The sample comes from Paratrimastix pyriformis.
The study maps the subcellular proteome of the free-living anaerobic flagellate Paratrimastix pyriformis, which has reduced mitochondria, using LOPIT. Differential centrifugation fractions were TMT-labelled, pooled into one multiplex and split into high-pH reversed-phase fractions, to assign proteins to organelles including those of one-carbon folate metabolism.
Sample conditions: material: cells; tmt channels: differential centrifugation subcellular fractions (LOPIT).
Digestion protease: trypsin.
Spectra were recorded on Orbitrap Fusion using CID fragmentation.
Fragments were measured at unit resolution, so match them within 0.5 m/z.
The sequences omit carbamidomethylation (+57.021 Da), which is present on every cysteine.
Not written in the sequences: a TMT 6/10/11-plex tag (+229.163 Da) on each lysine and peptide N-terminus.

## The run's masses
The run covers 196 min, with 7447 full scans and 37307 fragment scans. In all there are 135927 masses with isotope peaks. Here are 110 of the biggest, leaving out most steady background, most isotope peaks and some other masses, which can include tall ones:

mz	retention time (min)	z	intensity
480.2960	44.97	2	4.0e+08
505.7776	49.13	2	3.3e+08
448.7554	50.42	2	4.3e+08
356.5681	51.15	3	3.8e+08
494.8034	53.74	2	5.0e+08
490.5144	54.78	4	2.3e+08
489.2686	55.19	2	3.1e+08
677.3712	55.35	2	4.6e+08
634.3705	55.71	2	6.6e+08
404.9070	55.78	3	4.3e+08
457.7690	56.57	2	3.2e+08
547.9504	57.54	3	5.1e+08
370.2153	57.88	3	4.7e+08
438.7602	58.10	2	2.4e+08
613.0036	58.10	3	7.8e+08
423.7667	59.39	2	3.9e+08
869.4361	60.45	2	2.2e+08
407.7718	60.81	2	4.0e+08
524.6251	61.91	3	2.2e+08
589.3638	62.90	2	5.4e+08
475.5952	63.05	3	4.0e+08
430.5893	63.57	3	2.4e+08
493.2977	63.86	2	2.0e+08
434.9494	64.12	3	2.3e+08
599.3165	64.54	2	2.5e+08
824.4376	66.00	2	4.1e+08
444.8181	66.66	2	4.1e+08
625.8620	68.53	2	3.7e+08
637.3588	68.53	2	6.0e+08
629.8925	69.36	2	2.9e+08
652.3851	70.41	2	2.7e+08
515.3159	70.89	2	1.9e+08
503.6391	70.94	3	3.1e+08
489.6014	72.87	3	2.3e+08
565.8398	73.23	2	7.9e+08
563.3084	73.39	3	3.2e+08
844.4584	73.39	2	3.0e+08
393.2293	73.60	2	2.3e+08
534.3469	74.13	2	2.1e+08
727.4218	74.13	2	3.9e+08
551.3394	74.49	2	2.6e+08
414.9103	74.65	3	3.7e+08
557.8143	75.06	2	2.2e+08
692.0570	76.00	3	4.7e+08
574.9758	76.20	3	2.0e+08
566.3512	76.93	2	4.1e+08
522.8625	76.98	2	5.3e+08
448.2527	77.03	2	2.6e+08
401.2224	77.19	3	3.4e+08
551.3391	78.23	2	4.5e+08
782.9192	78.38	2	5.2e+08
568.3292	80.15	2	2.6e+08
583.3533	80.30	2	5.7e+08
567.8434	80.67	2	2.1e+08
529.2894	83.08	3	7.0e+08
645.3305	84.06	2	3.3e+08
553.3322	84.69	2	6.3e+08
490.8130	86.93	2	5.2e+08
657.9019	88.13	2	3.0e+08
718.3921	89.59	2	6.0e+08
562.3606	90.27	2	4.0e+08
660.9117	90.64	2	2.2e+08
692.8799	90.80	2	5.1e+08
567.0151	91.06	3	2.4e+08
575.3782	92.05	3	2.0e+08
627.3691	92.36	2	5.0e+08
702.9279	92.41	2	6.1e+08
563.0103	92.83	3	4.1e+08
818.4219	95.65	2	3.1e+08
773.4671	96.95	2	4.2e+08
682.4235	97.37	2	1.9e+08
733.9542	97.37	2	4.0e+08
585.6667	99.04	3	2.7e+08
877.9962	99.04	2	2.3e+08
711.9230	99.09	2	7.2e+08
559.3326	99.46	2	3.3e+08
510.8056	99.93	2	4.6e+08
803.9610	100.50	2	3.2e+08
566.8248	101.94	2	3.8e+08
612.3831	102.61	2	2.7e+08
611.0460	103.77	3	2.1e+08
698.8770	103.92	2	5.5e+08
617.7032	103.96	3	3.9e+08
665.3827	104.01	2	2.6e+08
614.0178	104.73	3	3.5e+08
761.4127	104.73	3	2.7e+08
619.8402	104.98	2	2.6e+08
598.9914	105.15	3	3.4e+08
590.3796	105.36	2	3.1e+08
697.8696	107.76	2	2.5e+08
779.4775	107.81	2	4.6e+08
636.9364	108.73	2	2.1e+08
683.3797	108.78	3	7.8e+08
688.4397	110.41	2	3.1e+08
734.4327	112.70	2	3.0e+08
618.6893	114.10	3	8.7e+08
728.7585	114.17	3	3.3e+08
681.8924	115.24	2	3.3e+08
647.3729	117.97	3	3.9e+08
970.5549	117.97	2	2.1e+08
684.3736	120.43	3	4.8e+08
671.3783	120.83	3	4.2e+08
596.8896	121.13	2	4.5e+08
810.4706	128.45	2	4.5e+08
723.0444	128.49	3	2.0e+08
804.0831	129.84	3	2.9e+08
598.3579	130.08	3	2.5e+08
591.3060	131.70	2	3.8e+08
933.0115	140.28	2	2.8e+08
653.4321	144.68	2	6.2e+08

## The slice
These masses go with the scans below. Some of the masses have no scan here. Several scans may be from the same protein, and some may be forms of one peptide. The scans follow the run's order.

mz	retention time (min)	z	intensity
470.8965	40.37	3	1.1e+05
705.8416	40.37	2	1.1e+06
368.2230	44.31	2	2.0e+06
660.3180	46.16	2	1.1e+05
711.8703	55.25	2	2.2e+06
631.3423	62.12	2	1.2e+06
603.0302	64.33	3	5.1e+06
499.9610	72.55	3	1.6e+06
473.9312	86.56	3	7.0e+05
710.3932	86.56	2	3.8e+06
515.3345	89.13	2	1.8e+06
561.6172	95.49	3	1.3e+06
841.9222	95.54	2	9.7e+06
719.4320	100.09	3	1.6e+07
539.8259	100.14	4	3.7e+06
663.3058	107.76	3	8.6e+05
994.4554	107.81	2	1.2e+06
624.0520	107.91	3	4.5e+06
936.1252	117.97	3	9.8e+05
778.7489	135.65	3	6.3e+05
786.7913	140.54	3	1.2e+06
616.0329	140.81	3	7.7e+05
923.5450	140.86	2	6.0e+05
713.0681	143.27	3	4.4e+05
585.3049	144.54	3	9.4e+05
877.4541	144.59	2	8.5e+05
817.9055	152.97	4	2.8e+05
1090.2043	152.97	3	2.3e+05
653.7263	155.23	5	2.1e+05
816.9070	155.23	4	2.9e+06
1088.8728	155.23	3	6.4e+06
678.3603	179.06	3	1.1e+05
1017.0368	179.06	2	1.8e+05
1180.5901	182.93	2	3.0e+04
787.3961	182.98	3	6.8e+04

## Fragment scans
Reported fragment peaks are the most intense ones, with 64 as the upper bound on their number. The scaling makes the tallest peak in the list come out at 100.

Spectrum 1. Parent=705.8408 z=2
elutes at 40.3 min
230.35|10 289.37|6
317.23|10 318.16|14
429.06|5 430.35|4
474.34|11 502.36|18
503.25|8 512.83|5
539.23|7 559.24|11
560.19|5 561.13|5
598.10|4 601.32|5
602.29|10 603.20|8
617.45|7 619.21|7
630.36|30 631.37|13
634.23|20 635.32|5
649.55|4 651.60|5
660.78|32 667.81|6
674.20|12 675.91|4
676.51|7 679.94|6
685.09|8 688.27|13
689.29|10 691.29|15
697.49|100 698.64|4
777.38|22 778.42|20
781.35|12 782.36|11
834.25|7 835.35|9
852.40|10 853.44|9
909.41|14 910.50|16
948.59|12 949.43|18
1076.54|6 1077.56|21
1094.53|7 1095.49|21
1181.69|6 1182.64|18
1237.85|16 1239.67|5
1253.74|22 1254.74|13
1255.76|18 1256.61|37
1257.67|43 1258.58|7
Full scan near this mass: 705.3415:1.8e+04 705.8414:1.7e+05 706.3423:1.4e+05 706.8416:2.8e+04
Sequence: SGQGAFGNQCR
Conf.: 99%
Assignments: 317.23 b1, 474.34 a3, 502.36 b3, 503.25 b3 M+1, 559.24 b4 or y4-H2O, 630.36 b5, 631.37 b5 M+1, 634.23 y5, 635.32 y5 M+1, 777.38 b6, 781.35 y6, 835.35 y7-NH3, 852.40 y7, 909.41 y8, 948.59 b8, 1076.54 b9, 1077.56 y10-NH3, 1094.53 y10

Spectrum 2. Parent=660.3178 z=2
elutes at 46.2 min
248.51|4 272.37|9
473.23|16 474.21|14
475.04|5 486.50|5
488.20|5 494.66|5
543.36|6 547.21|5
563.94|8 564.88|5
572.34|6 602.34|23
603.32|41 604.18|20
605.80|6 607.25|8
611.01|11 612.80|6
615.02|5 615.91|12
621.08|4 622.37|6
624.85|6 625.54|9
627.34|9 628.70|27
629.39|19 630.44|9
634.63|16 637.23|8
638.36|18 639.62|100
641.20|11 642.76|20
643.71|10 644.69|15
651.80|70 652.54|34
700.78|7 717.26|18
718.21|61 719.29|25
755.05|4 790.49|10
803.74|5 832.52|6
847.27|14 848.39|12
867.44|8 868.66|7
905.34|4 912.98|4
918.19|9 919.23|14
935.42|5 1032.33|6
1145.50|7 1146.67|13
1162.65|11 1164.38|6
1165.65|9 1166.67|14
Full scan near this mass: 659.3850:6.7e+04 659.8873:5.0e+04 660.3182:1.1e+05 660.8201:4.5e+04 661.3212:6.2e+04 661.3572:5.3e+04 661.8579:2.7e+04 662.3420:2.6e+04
Sequence: EEDDEALNR
Conf.: 85%
Alternatives: something unlisted, 15%
Assignments: 473.23 y4, 488.20 b2, 602.34 y5, 603.32 b3, 604.18 b3 M+1, 651.80 precursor-H2O^2, 717.26 y6, 718.21 b4, 719.29 b4 M+1, 847.27 b5, 918.19 b6, 1145.50 b8

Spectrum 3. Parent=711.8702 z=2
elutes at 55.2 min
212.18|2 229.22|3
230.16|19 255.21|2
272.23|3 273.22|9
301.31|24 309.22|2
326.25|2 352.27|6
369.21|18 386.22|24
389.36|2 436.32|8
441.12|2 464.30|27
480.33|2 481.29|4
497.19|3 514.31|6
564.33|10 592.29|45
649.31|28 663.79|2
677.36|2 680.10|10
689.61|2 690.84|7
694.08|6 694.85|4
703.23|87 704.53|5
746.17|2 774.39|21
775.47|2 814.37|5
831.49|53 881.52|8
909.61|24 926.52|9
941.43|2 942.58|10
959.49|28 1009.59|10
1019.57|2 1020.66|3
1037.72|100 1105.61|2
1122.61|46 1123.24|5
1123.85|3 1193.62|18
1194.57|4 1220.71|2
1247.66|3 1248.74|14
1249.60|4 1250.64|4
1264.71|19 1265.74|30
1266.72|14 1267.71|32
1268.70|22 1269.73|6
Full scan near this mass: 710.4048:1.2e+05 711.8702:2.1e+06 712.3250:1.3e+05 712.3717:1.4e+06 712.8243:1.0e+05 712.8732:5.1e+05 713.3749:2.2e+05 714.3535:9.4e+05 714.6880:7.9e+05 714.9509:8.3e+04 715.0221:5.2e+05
Sequence: AYQGPYQPNR
Conf.: 99%
Assignments: 272.23 y2-NH3, 273.22 a1, 301.31 b1, 369.21 y3-NH3, 386.22 y3, 436.32 a2, 464.30 b2, 497.19 y4-NH3, 514.31 y4, 564.33 a3, 592.29 b3, 649.31 b4, 677.36 y5, 703.23 precursor-H2O^2, 774.39 y6, 775.47 y6 M+1, 814.37 y7-NH3, 831.49 y7, 881.52 a6, 909.61 b6, 941.43 y8-H2O, 942.58 y8-NH3, 959.49 y8, 1009.59 a7, 1019.57 b7-H2O, 1020.66 b7-NH3, 1037.72 b7, 1122.61 y9, 1248.74 b9, 1249.60 b9 M+1

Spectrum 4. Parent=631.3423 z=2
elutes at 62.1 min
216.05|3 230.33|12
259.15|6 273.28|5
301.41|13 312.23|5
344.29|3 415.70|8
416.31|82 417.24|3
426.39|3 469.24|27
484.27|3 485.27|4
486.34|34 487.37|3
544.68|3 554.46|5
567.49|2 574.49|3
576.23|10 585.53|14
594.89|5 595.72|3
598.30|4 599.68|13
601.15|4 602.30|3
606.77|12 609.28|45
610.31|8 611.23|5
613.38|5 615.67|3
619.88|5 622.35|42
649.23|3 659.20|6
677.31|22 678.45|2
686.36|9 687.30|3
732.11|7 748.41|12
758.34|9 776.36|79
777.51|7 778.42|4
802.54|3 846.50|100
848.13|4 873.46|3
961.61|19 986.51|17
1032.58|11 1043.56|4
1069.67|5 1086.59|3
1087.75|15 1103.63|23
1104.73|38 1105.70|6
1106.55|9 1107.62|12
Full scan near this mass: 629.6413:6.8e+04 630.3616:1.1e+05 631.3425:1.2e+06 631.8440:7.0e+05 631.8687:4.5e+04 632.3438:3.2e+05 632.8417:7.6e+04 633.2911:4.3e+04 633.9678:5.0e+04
Sequence: ADCTVPITR
Conf.: 99%
Assignments: 259.15 y2-NH3, 273.28 a1, 301.41 b1, 416.31 b2, 417.24 b2 M+1, 469.24 y4-NH3, 486.34 y4, 487.37 y4 M+1, 567.49 y5-H2O, 576.23 b3, 585.53 y5, 622.35 precursor-H2O^2, 659.20 b4-H2O, 677.31 b4, 678.45 b4 M+1, 686.36 y6, 687.30 y6 M+1, 748.41 a5, 758.34 b5-H2O, 776.36 b5, 777.51 b5 M+1, 846.50 y7, 873.46 b6, 961.61 y8, 986.51 b7, 1069.67 b8-H2O, 1087.75 b8

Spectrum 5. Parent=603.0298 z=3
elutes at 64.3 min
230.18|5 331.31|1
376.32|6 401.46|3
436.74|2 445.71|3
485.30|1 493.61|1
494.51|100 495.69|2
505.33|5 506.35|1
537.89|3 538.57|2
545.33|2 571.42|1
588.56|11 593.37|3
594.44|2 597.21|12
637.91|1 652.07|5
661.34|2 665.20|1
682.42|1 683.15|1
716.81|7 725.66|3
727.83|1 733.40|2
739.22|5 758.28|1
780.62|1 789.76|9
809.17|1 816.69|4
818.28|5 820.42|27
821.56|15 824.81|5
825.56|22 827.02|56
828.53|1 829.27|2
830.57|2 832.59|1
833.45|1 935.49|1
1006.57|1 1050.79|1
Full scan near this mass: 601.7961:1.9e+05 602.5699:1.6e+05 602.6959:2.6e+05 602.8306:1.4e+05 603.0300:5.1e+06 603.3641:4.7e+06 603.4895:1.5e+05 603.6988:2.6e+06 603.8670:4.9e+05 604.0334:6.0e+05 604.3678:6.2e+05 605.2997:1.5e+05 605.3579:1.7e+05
Sequence: TLKADSEVEK
Conf.: 99%
Assignments: 376.32 y1, 401.46 b3^2, 436.74 b4^2, 494.51 b5^2, 505.33 y2, 506.35 y2 M+1, 537.89 b6^2, 593.37 b7-H2O^2, 597.21 precursor-H2O^3, 652.07 b8^2, 716.81 b9^2, 739.22 y9^2, 820.42 y5, 821.56 y5 M+1

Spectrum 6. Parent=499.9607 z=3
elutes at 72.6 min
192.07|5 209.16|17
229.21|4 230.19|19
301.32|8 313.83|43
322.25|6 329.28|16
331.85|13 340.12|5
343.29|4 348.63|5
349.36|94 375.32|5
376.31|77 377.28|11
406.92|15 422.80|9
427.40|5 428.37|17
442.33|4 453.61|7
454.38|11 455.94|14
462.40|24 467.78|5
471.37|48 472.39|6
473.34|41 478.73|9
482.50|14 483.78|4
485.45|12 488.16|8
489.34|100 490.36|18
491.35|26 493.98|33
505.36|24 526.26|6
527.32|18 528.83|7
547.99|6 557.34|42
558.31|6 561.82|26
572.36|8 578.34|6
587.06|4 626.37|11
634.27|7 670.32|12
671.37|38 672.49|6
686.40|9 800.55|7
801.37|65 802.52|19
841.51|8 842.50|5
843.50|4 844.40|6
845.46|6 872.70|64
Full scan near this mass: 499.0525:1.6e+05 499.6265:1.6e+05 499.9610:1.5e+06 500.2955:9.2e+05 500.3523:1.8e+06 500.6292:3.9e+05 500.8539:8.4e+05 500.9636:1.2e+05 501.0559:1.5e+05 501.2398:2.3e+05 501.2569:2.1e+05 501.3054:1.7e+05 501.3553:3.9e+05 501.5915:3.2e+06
Sequence: IVDEDAHLK
Conf.: 99%
Assignments: 313.83 y3^2, 343.29 b1, 349.36 y4^2, 376.31 y1, 377.28 y1 M+1, 406.92 y5^2, 442.33 b2, 462.40 y6-H2O^2, 471.37 y6^2 or y2-H2O, 489.34 y2, 490.36 y2 M+1, 493.98 precursor-H2O^3, 505.36 b7^2, 528.83 y7^2, 557.34 b3, 558.31 b3 M+1, 561.82 b8^2, 578.34 y8^2, 626.37 y3, 686.40 b4, 801.37 b5, 802.52 b5 M+1

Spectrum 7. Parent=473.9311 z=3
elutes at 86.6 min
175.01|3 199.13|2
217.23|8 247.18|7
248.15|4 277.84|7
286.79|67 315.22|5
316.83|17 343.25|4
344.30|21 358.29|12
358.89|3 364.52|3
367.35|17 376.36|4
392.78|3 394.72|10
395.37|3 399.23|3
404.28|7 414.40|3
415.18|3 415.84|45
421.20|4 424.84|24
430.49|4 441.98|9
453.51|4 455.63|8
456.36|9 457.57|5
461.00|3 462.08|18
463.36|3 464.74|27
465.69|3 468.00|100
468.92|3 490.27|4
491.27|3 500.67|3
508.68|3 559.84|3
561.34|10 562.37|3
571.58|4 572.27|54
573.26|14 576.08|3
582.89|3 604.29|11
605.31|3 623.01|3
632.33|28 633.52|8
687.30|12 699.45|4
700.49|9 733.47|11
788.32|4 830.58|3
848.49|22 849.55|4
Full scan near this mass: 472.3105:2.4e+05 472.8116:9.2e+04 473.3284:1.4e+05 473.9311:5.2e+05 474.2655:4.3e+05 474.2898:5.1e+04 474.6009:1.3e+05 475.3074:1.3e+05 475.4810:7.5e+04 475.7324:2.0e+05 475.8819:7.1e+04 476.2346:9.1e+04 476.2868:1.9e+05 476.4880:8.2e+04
Sequence: LFAATDPATQR
Conf.: 99%
Assignments: 175.01 y1, 286.79 y5^2, 315.22 a1, 316.83 b4^2, 343.25 b1, 344.30 y6^2, 358.29 b5-H2O^2, 367.35 b5^2, 394.72 y7^2, 404.28 y3, 415.84 b6-H2O^2, 424.84 b6^2, 464.74 b7-H2O^2 or b7-NH3^2, 468.00 precursor-H2O^3, 490.27 b2, 561.34 b3, 562.37 b3 M+1, 572.27 y5, 573.26 y5 M+1, 632.33 b4, 633.52 b4 M+1, 687.30 y6, 733.47 b5, 788.32 y7, 848.49 b6, 849.55 b6 M+1

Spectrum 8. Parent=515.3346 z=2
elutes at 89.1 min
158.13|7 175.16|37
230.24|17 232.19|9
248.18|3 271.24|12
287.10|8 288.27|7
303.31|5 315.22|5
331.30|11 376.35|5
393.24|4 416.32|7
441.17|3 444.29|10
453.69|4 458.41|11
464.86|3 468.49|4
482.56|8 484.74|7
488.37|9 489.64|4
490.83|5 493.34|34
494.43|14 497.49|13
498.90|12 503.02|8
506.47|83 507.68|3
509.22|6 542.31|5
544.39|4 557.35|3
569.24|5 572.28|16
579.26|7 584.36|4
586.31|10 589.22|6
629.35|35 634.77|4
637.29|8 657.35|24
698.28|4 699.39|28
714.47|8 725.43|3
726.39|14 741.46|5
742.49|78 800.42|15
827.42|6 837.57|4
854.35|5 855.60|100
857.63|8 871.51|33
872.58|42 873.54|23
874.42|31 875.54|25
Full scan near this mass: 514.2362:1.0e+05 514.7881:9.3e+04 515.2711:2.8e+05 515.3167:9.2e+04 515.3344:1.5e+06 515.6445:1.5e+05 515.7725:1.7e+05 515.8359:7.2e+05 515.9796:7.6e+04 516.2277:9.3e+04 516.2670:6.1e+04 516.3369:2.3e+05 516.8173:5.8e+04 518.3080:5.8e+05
Sequence: TLQGLLR
Conf.: 90%
Assignments: 158.13 y1-NH3, 175.16 y1, 271.24 y2-NH3, 303.31 a1, 331.30 b1, 416.32 a2, 444.29 b2, 458.41 y4, 506.47 precursor-H2O^2, 544.39 a3, 572.28 b3, 586.31 y5, 629.35 b4, 699.39 y6, 714.47 a5, 725.43 b5-NH3, 742.49 b5, 837.57 b6-H2O, 855.60 b6

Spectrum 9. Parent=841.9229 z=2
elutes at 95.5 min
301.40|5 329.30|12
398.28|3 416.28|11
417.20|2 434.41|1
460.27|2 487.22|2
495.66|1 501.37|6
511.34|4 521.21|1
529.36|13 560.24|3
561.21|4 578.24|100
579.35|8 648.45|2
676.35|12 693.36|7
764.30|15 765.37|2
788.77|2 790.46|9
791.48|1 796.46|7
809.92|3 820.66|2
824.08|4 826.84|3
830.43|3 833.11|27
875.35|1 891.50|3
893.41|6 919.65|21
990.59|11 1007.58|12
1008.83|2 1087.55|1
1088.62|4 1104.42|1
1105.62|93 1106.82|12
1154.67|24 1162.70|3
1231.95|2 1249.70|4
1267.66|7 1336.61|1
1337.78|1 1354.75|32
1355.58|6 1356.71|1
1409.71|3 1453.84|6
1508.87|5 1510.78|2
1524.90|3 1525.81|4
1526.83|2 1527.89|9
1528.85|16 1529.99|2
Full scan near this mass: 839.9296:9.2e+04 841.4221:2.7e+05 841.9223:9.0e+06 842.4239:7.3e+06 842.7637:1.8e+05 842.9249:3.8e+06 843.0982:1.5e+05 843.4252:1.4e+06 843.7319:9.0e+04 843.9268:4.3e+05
Sequence: VSIFNEADGSCVR
Conf.: 99%
Assignments: 301.40 a1, 329.30 b1, 398.28 b2-H2O, 416.28 b2, 501.37 a3, 511.34 b3-H2O, 529.36 b3, 560.24 y5-H2O, 561.21 y5-NH3, 578.24 y5, 579.35 y5 M+1, 648.45 a4, 676.35 y6-NH3 or b4, 693.36 y6, 764.30 y7, 765.37 y7 M+1, 790.46 b5, 791.48 b5 M+1, 833.11 precursor-H2O^2, 891.50 a6, 893.41 y8, 919.65 b6, 990.59 b7, 1007.58 y9, 1088.62 b8-NH3, 1105.62 b8, 1106.82 b8 M+1, 1154.67 y10, 1162.70 b9, 1249.70 b10, 1267.66 y11, 1336.61 y12-H2O, 1337.78 y12-H2O M+1, 1354.75 y12, 1355.58 y12 M+1, 1409.71 b11, 1508.87 b12

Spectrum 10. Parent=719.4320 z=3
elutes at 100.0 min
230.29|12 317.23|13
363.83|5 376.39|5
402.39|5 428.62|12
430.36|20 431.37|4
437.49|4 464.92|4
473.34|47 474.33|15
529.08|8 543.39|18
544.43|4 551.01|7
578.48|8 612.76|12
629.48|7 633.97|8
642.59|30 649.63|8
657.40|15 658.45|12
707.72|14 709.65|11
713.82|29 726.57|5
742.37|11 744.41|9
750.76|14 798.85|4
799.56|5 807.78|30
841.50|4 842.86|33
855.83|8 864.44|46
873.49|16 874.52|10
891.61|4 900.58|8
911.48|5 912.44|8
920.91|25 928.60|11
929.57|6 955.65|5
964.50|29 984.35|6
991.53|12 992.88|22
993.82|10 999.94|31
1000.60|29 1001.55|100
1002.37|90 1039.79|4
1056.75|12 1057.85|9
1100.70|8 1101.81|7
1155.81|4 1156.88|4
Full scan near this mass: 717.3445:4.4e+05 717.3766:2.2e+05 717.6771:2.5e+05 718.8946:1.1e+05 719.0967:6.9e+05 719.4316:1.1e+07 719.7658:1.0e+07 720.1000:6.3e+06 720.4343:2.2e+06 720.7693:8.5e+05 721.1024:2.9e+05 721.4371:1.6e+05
Sequence: SIINSEQVQSVLRPK
Conf.: 99%
Assignments: 317.23 b1, 376.39 y1, 402.39 a2, 430.36 b2, 431.37 b2 M+1, 464.92 y6^2, 473.34 y2, 474.33 y2 M+1, 529.08 y7^2, 543.39 b3, 544.43 b3 M+1, 551.01 b8^2, 578.48 y8^2, 629.48 y3, 642.59 y9^2, 657.40 b4, 713.82 precursor-H2O^3, 744.41 b5, 750.76 y11^2, 807.78 y12^2, 841.50 y5, 842.86 b13^2, 864.44 y13^2, 873.49 b6, 874.52 b6 M+1, 920.91 y14^2, 928.60 y6, 929.57 y6 M+1, 1001.55 b7, 1056.75 y7, 1057.85 y7 M+1, 1100.70 b8, 1101.81 b8 M+1, 1155.81 y8

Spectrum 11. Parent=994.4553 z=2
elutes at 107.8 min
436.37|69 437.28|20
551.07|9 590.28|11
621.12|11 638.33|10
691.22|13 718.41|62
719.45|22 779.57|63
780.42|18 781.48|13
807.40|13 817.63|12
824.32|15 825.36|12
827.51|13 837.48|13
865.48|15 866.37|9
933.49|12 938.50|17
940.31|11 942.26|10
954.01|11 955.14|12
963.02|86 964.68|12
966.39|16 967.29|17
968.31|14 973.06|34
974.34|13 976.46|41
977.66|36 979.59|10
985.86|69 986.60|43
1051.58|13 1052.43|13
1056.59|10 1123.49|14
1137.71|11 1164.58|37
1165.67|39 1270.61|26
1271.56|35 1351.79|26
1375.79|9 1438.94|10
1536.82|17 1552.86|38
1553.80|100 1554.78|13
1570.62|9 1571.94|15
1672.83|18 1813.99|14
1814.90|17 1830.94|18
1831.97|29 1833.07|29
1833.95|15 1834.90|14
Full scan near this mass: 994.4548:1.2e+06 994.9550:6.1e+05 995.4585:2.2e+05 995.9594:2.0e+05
Sequence: STGNEFEGLWSDTCR
Conf.: 99%
Assignments: 436.37 y3, 437.28 y3 M+1, 638.33 y5, 718.41 b5, 719.45 b5 M+1, 807.40 y6-NH3, 824.32 y6, 837.48 a6, 865.48 b6, 866.37 b6 M+1, 976.46 b7-H2O, 985.86 precursor-H2O^2, 1051.58 b8, 1123.49 y9, 1164.58 b9, 1270.61 y10, 1552.86 b12, 1570.62 y13

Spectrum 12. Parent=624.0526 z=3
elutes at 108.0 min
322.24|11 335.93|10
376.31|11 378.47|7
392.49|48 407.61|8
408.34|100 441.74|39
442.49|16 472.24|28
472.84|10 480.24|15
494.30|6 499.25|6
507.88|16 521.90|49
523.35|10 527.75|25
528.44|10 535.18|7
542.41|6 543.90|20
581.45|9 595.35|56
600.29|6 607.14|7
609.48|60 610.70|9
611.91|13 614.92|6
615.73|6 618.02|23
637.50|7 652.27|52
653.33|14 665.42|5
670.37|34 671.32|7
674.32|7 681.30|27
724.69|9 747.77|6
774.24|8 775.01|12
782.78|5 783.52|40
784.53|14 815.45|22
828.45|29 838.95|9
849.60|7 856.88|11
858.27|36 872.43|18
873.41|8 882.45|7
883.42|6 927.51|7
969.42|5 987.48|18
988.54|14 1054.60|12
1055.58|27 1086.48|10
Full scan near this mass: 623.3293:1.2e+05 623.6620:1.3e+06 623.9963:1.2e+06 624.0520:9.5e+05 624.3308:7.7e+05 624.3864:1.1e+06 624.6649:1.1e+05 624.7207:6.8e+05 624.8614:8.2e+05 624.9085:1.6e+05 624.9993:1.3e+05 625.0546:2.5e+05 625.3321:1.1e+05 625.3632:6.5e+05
Sequence: KLDQVFGTFK
Conf.: 99%
Assignments: 376.31 y1, 408.34 b3^2, 472.24 b4^2, 521.90 b5^2, 523.35 y2, 528.44 y7^2, 595.35 b6^2, 614.92 b7-H2O^2, 618.02 precursor-H2O^3, 665.42 b8-H2O^2, 674.32 b8^2, 681.30 y4, 815.45 b3, 828.45 y5, 927.51 y6, 1055.58 y7

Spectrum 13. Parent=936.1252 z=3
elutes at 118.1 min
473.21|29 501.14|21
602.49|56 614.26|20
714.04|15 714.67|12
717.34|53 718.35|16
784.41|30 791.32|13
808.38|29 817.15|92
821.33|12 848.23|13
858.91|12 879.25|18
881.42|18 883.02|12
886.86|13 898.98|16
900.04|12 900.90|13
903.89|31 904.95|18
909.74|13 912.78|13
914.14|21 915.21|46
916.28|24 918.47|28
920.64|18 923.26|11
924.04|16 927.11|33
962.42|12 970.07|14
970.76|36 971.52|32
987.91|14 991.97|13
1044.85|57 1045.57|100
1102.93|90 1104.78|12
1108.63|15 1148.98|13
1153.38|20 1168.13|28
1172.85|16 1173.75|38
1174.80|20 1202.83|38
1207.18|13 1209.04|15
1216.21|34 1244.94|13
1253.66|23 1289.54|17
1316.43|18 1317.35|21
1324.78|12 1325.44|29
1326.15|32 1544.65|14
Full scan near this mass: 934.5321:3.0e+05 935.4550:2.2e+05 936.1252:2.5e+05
Sequence: AAELVAMEEAPFAREEDDEALNR isolated at M+1
Conf.: 99%
Assignments: 473.21 y4, 501.14 b3, 602.49 y5, 614.26 b4, 717.34 y6, 718.35 y6 M+1, 784.41 b6, 817.15 y14^2, 858.91 b14^2, 881.42 y15^2, 914.14 b15-H2O^2, 923.26 b15^2, 987.91 b16^2, 1044.85 b17^2, 1102.93 b18^2, 1153.38 y20^2, 1173.75 b9, 1174.80 b9 M+1, 1202.83 b20^2, 1316.43 b22^2

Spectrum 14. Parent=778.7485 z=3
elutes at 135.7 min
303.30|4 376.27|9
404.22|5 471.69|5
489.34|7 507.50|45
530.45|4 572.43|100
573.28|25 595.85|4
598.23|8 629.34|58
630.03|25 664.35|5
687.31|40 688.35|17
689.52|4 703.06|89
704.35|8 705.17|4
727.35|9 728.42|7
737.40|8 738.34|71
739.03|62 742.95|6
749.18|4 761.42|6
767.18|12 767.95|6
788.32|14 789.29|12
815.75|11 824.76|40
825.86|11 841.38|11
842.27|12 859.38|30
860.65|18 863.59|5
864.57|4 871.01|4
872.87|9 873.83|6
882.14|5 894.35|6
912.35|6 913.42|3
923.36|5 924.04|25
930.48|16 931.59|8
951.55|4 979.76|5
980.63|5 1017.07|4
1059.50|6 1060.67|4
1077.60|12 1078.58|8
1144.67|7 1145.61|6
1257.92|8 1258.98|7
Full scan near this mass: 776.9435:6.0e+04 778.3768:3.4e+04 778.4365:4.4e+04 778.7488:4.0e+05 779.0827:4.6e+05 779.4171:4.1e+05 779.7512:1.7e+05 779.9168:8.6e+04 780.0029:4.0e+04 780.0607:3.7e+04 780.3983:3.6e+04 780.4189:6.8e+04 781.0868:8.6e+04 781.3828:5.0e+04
Compared with scan 7, the neutral mass is about 914.45 Da heavier. The peaks in common include scan 7's y3, y5, y6 and y7. Shifted by that mass, divided by the ion's charge: scan 7's b1 to 1257.92 (b10 here), b5^2 to 824.76 (b14^2 here), b6^2 to 882.14 (b15^2 here).
Sequence: LVGVESQAMLFAATDPATQR
Conf.: 99%
Assignments: 303.30 y2, 404.22 y3, 507.50 b8^2, 572.43 y5, 573.28 y5 M+1, 595.85 y11^2, 598.23 b4, 629.34 b10^2, 687.31 y6, 688.35 y6 M+1, 703.06 b11^2, 727.35 b5, 738.34 b12^2, 788.32 y7, 815.75 b14-H2O^2, 824.76 b14^2, 841.38 y8-H2O, 842.27 y8-NH3, 859.38 y8, 872.87 b15-H2O^2, 882.14 b15^2, 912.35 y9-H2O, 930.48 y9, 931.59 y9 M+1, 1059.50 y10-H2O, 1060.67 y10-H2O M+1, 1077.60 y10, 1078.58 y10 M+1, 1144.67 b9, 1257.92 b10, 1258.98 b10 M+1

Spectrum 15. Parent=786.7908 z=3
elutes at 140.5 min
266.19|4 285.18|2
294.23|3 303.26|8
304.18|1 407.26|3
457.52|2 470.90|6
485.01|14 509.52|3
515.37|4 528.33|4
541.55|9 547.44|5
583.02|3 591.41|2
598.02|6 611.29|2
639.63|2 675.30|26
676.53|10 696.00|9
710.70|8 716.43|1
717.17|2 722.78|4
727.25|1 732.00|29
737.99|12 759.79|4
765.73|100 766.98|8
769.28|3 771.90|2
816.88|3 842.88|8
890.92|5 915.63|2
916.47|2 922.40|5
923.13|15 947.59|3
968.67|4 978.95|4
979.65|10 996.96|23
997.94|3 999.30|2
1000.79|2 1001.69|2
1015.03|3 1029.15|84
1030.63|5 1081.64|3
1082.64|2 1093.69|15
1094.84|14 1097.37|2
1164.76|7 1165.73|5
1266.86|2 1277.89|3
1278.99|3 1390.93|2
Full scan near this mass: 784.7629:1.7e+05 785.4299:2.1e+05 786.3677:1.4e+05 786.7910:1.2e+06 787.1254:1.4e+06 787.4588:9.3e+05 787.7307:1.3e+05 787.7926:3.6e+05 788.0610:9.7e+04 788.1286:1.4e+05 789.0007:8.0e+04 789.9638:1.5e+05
Sequence: QVAM(ox)PPVLLAPIRPDIVHF
Conf.: 99%
Assignments: 285.18 y2-H2O, 303.26 y2, 457.52 b2, 485.01 b7^2, 515.37 y4, 528.33 b3, 541.55 b8^2, 547.44 y9^2, 583.02 y10^2, 598.02 b9^2, 639.63 y11^2, 696.00 y12^2, 732.00 b18^3, 842.88 y15^2, 968.67 b7, 1081.64 b8, 1082.64 b8 M+1, 1093.69 y9, 1164.76 y10, 1165.73 y10 M+1, 1277.89 y11, 1278.99 y11 M+1, 1390.93 y12

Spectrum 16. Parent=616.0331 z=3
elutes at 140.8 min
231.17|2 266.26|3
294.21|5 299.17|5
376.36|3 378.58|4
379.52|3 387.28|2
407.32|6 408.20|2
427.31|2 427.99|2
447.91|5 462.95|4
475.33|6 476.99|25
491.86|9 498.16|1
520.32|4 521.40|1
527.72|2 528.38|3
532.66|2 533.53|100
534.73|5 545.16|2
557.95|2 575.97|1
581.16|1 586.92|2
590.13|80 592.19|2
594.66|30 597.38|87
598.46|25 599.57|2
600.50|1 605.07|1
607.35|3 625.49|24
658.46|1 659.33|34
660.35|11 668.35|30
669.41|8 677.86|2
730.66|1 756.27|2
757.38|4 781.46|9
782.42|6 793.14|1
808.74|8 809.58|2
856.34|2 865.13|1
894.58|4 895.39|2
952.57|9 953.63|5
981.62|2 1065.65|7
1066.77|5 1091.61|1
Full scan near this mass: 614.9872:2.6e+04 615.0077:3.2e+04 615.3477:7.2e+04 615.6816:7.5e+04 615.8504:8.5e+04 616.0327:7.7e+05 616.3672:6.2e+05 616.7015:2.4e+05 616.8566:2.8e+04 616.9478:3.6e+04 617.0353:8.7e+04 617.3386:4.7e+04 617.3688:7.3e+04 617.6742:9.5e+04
Sequence: QVAMPPVLLAPIRPD
Conf.: 99%
Assignments: 231.17 y2, 299.17 y5^2, 447.91 y8^2, 476.99 b7^2, 528.38 b3, 533.53 b8^2, 590.13 b9^2, 594.66 y11^2, 597.38 y5, 598.46 y5 M+1, 625.49 b10^2, 659.33 b4, 660.35 b4 M+1, 668.35 y6, 669.41 y6 M+1, 781.46 y7, 782.42 y7 M+1, 808.74 b13^2, 894.58 y8, 895.39 y8 M+1, 952.57 b7, 953.63 b7 M+1, 1065.65 b8, 1066.77 b8 M+1

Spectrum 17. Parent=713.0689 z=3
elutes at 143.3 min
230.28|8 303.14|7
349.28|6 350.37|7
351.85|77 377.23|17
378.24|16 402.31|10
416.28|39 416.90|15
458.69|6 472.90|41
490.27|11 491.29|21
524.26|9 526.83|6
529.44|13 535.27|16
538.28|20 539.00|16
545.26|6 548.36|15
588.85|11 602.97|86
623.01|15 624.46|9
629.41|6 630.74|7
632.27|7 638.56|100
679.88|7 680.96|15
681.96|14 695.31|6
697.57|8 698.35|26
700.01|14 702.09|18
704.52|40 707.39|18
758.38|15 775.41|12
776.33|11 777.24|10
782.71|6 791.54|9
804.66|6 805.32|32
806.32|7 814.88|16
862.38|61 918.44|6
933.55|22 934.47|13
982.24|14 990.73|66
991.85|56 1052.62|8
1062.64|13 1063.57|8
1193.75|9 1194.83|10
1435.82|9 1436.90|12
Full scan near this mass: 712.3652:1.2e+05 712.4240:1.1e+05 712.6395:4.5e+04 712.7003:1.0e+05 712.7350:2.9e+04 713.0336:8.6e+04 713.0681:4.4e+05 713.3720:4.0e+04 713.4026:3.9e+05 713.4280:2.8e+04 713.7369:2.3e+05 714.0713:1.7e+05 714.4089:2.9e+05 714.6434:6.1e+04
Sequence: KDEIMEAFWLIQR
Conf.: 99%
Assignments: 303.14 y2, 351.85 b2^2, 416.28 y3, 472.90 b4^2, 529.44 y4, 538.28 b5^2, 602.97 b6^2, 629.41 b7-H2O^2, 638.56 b7^2, 697.57 y5-H2O, 698.35 y5-NH3, 707.39 precursor-H2O^3, 805.32 b9^2, 862.38 y6, 918.44 b11^2, 933.55 y7, 934.47 y7 M+1, 982.24 b12^2, 1062.64 y8, 1063.57 y8 M+1, 1193.75 y9, 1435.82 y11

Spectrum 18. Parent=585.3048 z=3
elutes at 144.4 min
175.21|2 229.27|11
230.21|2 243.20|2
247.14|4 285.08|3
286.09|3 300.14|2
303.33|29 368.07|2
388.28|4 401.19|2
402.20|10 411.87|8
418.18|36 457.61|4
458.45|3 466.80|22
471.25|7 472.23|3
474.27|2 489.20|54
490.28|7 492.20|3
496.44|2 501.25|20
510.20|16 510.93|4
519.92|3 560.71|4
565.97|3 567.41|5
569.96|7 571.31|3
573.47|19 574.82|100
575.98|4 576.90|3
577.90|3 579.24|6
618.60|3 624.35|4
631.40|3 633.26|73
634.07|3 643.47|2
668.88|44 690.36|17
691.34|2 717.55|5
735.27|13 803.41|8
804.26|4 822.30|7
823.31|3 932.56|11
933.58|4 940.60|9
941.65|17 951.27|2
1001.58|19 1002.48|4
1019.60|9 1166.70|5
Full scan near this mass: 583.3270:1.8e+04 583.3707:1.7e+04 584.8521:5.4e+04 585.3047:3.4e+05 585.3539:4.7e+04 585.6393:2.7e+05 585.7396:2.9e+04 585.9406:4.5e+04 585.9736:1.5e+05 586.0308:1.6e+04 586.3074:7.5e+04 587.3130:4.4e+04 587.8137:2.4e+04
Sequence: LMTDIESFVADQR
Conf.: 99%
Assignments: 175.21 y1, 303.33 y2, 401.19 y3-NH3, 402.20 b5^2, 411.87 y7^2, 418.18 y3, 466.80 b6^2, 471.25 y4-H2O, 474.27 b2, 489.20 y4, 490.28 y4 M+1, 501.25 b7-H2O^2, 510.20 b7^2, 571.31 y5-NH3, 574.82 b8-H2O^2, 633.26 b9^2, 668.88 b10^2, 690.36 b4, 691.34 b4 M+1, 735.27 y6, 803.41 b5, 804.26 b5 M+1, 822.30 y7, 823.31 y7 M+1, 932.56 b6, 933.58 b6 M+1, 1001.58 b7-H2O, 1002.48 b7-H2O M+1, 1019.60 b7, 1166.70 b8

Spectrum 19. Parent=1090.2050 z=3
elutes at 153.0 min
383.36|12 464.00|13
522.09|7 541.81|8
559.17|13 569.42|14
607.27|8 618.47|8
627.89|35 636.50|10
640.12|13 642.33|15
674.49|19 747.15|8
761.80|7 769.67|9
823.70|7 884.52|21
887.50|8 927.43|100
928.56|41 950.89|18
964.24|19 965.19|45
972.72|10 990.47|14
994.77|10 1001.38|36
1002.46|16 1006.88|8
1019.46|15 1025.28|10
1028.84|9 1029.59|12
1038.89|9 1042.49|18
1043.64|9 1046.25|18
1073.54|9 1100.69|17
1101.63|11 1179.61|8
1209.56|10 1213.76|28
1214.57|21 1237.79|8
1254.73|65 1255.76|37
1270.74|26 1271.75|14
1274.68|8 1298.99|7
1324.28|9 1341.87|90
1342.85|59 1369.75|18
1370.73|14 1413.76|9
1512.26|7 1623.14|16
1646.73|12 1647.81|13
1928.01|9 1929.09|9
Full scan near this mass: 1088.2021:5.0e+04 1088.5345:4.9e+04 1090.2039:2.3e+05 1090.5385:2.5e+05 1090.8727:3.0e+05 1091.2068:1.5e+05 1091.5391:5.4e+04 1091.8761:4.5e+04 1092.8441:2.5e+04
Sequence: LLGELESELGAPAINYDPDDPW(kyn)AADHAR
Conf.: 85%
Alternatives: something unlisted, 15%
Assignments: 383.36 y3, 522.09 y9^2, 569.42 y5, 627.89 y11^2, 642.33 b4, 823.70 y14^2, 884.52 b6, 927.43 y8, 928.56 y8 M+1, 950.89 b16^2, 1028.84 y19^2, 1042.49 y9, 1043.64 y9 M+1, 1100.69 b8, 1101.63 b8 M+1, 1213.76 b9, 1214.57 b9 M+1, 1254.73 y11, 1255.76 y11 M+1, 1270.74 b10, 1271.75 b10 M+1, 1341.87 b11, 1342.85 b11 M+1, 1369.75 y12, 1370.73 y12 M+1, 1512.26 b26^2, 1623.14 b14, 1646.73 y14, 1647.81 y14 M+1, 1928.01 y17, 1929.09 y17 M+1

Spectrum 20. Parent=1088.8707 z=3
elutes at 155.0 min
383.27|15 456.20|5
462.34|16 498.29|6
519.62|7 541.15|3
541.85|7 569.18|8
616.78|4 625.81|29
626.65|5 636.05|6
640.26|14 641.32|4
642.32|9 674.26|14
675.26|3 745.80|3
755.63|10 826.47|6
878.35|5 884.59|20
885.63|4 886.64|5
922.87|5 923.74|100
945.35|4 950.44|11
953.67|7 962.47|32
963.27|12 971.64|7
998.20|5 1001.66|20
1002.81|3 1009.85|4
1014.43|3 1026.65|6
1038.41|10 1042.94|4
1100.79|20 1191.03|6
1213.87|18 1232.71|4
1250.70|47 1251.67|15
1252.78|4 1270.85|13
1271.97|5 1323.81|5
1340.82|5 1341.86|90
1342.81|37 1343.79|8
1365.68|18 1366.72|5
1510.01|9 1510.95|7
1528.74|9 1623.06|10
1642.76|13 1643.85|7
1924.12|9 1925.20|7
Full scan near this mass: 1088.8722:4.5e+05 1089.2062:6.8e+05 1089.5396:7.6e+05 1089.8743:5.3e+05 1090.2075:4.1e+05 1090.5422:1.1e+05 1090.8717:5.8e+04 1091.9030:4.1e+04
Compared with scan 19, this peptide measures about 4.00 Da lighter. Recurring here: scan 19's b6, b8, b9, b10, b11, b14, b16^2 and y3. Shifted by that mass, divided by the ion's charge: that scan's y8 to 923.74, y9 to 1038.41, y11 to 1250.70, y11^2 to 625.81, y12 to 1365.68.
Sequence: LLGELESELGAPAINYDPDDPWAADHAR
Conf.: 99%
Assignments: 383.27 y3, 462.34 y8^2, 498.29 y4, 625.81 y11^2, 640.26 y6, 641.32 y6 M+1, 642.32 y17^3 or b4, 755.63 b5, 826.47 y7, 884.59 b6, 885.63 b6 M+1, 923.74 y8, 950.44 b16^2, 962.47 y17^2, 971.64 b7, 998.20 y18^2, 1026.65 y19^2, 1038.41 y9, 1100.79 b8, 1191.03 y22^2, 1213.87 b9, 1232.71 y11-H2O, 1250.70 y11, 1251.67 y11 M+1, 1270.85 b10, 1271.97 b10 M+1, 1323.81 b11-H2O, 1341.86 b11, 1342.81 b11 M+1, 1365.68 y12, 1366.72 y12 M+1, 1510.01 b13, 1510.95 b13 M+1, 1528.74 y13, 1623.06 b14, 1642.76 y14, 1643.85 y14 M+1, 1924.12 y17, 1925.20 y17 M+1

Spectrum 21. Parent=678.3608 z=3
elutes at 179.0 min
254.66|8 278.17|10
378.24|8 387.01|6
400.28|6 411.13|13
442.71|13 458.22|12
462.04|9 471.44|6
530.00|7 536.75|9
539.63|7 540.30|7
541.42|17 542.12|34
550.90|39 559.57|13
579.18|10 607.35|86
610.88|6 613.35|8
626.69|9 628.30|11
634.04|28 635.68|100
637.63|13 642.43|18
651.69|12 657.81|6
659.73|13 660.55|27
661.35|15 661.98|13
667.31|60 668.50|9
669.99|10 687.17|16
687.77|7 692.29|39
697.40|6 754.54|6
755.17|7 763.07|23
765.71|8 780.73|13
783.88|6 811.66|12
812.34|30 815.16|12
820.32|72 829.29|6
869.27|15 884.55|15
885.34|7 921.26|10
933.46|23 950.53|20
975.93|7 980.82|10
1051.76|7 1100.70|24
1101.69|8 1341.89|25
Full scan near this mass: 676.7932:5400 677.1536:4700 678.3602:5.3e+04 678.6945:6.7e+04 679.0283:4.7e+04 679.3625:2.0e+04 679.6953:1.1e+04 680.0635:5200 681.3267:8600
Compared with scan 20, the neutral mass is about 1231.53 Da lighter. Shared peaks include scan 20's b6, b8 and b16^2. Moved by the same mass: scan 20's y14 to 411.13 (y3 here), y17 to 692.29 (y6 here).
Sequence: LLGELESELGAPAINYD
Conf.: 99%
Assignments: 378.24 b5^2, 411.13 y3, 442.71 b6^2, 542.12 b8-H2O^2, 550.90 b8^2, 607.35 b9^2, 635.68 b10^2, 642.43 b4, 692.29 y6, 812.34 b14^2, 820.32 y8, 869.27 b15^2, 884.55 b6, 933.46 y9, 950.53 b16^2, 1100.70 b8, 1101.69 b8 M+1

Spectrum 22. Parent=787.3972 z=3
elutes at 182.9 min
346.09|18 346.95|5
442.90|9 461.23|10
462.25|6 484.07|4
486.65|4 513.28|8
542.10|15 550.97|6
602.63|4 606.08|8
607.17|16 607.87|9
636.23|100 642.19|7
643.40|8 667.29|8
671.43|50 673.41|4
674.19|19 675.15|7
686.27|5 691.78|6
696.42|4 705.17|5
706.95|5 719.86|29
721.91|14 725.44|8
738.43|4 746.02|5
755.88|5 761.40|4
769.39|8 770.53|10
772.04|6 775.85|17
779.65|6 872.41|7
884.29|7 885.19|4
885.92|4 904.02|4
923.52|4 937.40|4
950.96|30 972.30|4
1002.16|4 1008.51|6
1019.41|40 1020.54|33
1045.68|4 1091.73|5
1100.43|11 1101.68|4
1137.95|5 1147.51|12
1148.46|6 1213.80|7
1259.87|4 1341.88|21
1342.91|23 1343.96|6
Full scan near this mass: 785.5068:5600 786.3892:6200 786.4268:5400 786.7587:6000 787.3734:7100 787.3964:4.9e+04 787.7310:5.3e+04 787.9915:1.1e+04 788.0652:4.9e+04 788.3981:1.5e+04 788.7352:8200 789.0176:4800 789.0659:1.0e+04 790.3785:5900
Compared with scan 21, the neutral mass is about 327.11 Da heavier. Recurring here: scan 21's b8 and b16^2. Moved by the same mass: scan 21's y6 to 1019.41 (y9 here), y8 to 1147.51 (y11 here).
Sequence: LLGELESELGAPAINYDPDD
Conf.: 99%
Assignments: 346.09 y3, 461.23 y4, 513.28 b3, 606.08 y5-H2O, 636.23 b10^2, 671.43 b11^2, 719.86 b12^2, 950.96 b16^2, 1019.41 y9, 1020.54 y9 M+1, 1100.43 b8, 1147.51 y11, 1148.46 y11 M+1, 1213.80 b9, 1341.88 b11

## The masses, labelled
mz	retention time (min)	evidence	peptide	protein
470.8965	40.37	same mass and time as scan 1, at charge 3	SGQGAFGNQCR	60S ribosomal protein L4-B (A0ABQ8UQ40)
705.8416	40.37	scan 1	SGQGAFGNQCR	60S ribosomal protein L4-B (A0ABQ8UQ40)
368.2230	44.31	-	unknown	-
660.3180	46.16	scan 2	EEDDEALNR	Pre-mRNA-splicing factor CWC26 (A0ABQ8UUZ6)
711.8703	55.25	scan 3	AYQGPYQPNR	Pre-mRNA-splicing factor CWC26 (A0ABQ8UUZ6)
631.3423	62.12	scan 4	ADCTVPITR	60S ribosomal protein L4-B (A0ABQ8UQ40)
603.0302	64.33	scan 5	TLKADSEVEK	60S ribosomal protein L4-B (A0ABQ8UQ40)
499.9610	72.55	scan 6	IVDEDAHLK	Pre-mRNA-splicing factor CWC26 (A0ABQ8UUZ6)
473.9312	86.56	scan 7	LFAATDPATQR	Methionyl-tRNA synthetase (A0ABQ8UIQ8)
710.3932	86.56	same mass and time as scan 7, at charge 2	LFAATDPATQR	Methionyl-tRNA synthetase (A0ABQ8UIQ8)
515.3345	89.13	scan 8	TLQGLLR	Nuclear pore complex protein (A0ABQ8UQW8)
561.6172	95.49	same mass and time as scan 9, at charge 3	VSIFNEADGSCVR	60S ribosomal protein L4-B (A0ABQ8UQ40)
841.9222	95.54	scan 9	VSIFNEADGSCVR	60S ribosomal protein L4-B (A0ABQ8UQ40)
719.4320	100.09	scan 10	SIINSEQVQSVLRPK	60S ribosomal protein L4-B (A0ABQ8UQ40)
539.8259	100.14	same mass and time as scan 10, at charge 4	SIINSEQVQSVLRPK	60S ribosomal protein L4-B (A0ABQ8UQ40)
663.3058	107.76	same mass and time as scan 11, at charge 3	STGNEFEGLWSDTCR	Nuclear pore complex protein (A0ABQ8UQW8)
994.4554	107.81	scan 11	STGNEFEGLWSDTCR	Nuclear pore complex protein (A0ABQ8UQW8)
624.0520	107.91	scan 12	KLDQVFGTFK	60S ribosomal protein L4-B (A0ABQ8UQ40)
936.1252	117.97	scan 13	AAELVAMEEAPFAREEDDEALNR isolated at M+1	Pre-mRNA-splicing factor CWC26 (A0ABQ8UUZ6)
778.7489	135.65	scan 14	LVGVESQAMLFAATDPATQR	Methionyl-tRNA synthetase (A0ABQ8UIQ8)
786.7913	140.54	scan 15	QVAM(ox)PPVLLAPIRPDIVHF	60S ribosomal protein L4-B (A0ABQ8UQ40)
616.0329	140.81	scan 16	QVAMPPVLLAPIRPD	60S ribosomal protein L4-B (A0ABQ8UQ40)
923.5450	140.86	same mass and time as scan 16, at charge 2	QVAMPPVLLAPIRPD	60S ribosomal protein L4-B (A0ABQ8UQ40)
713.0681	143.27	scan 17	KDEIMEAFWLIQR	Nuclear pore complex protein (A0ABQ8UQW8)
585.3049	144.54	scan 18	LMTDIESFVADQR	Pre-mRNA-splicing factor CWC26 (A0ABQ8UUZ6)
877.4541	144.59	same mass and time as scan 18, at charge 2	LMTDIESFVADQR	Pre-mRNA-splicing factor CWC26 (A0ABQ8UUZ6)
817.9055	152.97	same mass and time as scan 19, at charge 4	LLGELESELGAPAINYDPDDPW(kyn)AADHAR	Methionyl-tRNA synthetase (A0ABQ8UIQ8)
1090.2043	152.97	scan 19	LLGELESELGAPAINYDPDDPW(kyn)AADHAR	Methionyl-tRNA synthetase (A0ABQ8UIQ8)
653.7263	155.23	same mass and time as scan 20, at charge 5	LLGELESELGAPAINYDPDDPWAADHAR	Methionyl-tRNA synthetase (A0ABQ8UIQ8)
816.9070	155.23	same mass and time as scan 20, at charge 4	LLGELESELGAPAINYDPDDPWAADHAR	Methionyl-tRNA synthetase (A0ABQ8UIQ8)
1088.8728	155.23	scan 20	LLGELESELGAPAINYDPDDPWAADHAR	Methionyl-tRNA synthetase (A0ABQ8UIQ8)
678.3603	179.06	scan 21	LLGELESELGAPAINYD	Methionyl-tRNA synthetase (A0ABQ8UIQ8)
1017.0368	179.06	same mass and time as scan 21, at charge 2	LLGELESELGAPAINYD	Methionyl-tRNA synthetase (A0ABQ8UIQ8)
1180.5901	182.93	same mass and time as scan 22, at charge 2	LLGELESELGAPAINYDPDD	Methionyl-tRNA synthetase (A0ABQ8UIQ8)
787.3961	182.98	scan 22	LLGELESELGAPAINYDPDD	Methionyl-tRNA synthetase (A0ABQ8UIQ8)

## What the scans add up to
- Scans 1, 4, 5, 9, 10, 12, 15 and 16: 8 peptides of 60S ribosomal protein L4-B (PAPYR_3199, A0ABQ8UQ40). These scans cover residues 366-374, 594-625, 673-683, 759-768, 845-854 and 877-891 of its 936 residues.
- Scans 2, 3, 6, 13 and 18: 5 peptides of Pre-mRNA-splicing factor CWC26 (PAPYR_2436, A0ABQ8UUZ6). These scans cover residues 33-41, 313-325, 352-374 and 418-427 of its 471 residues.
- Scans 7, 14, 19, 20, 21 and 22: 5 peptides of Methionyl-tRNA synthetase (PAPYR_8011, A0ABQ8UIQ8). These scans cover residues 13-40 and 201-220 of its 295 residues.
- Scans 8, 11 and 17: 3 peptides of Nuclear pore complex protein (PAPYR_4894, A0ABQ8UQW8). These scans cover residues 88-94, 182-196 and 349-361 of its 716 residues.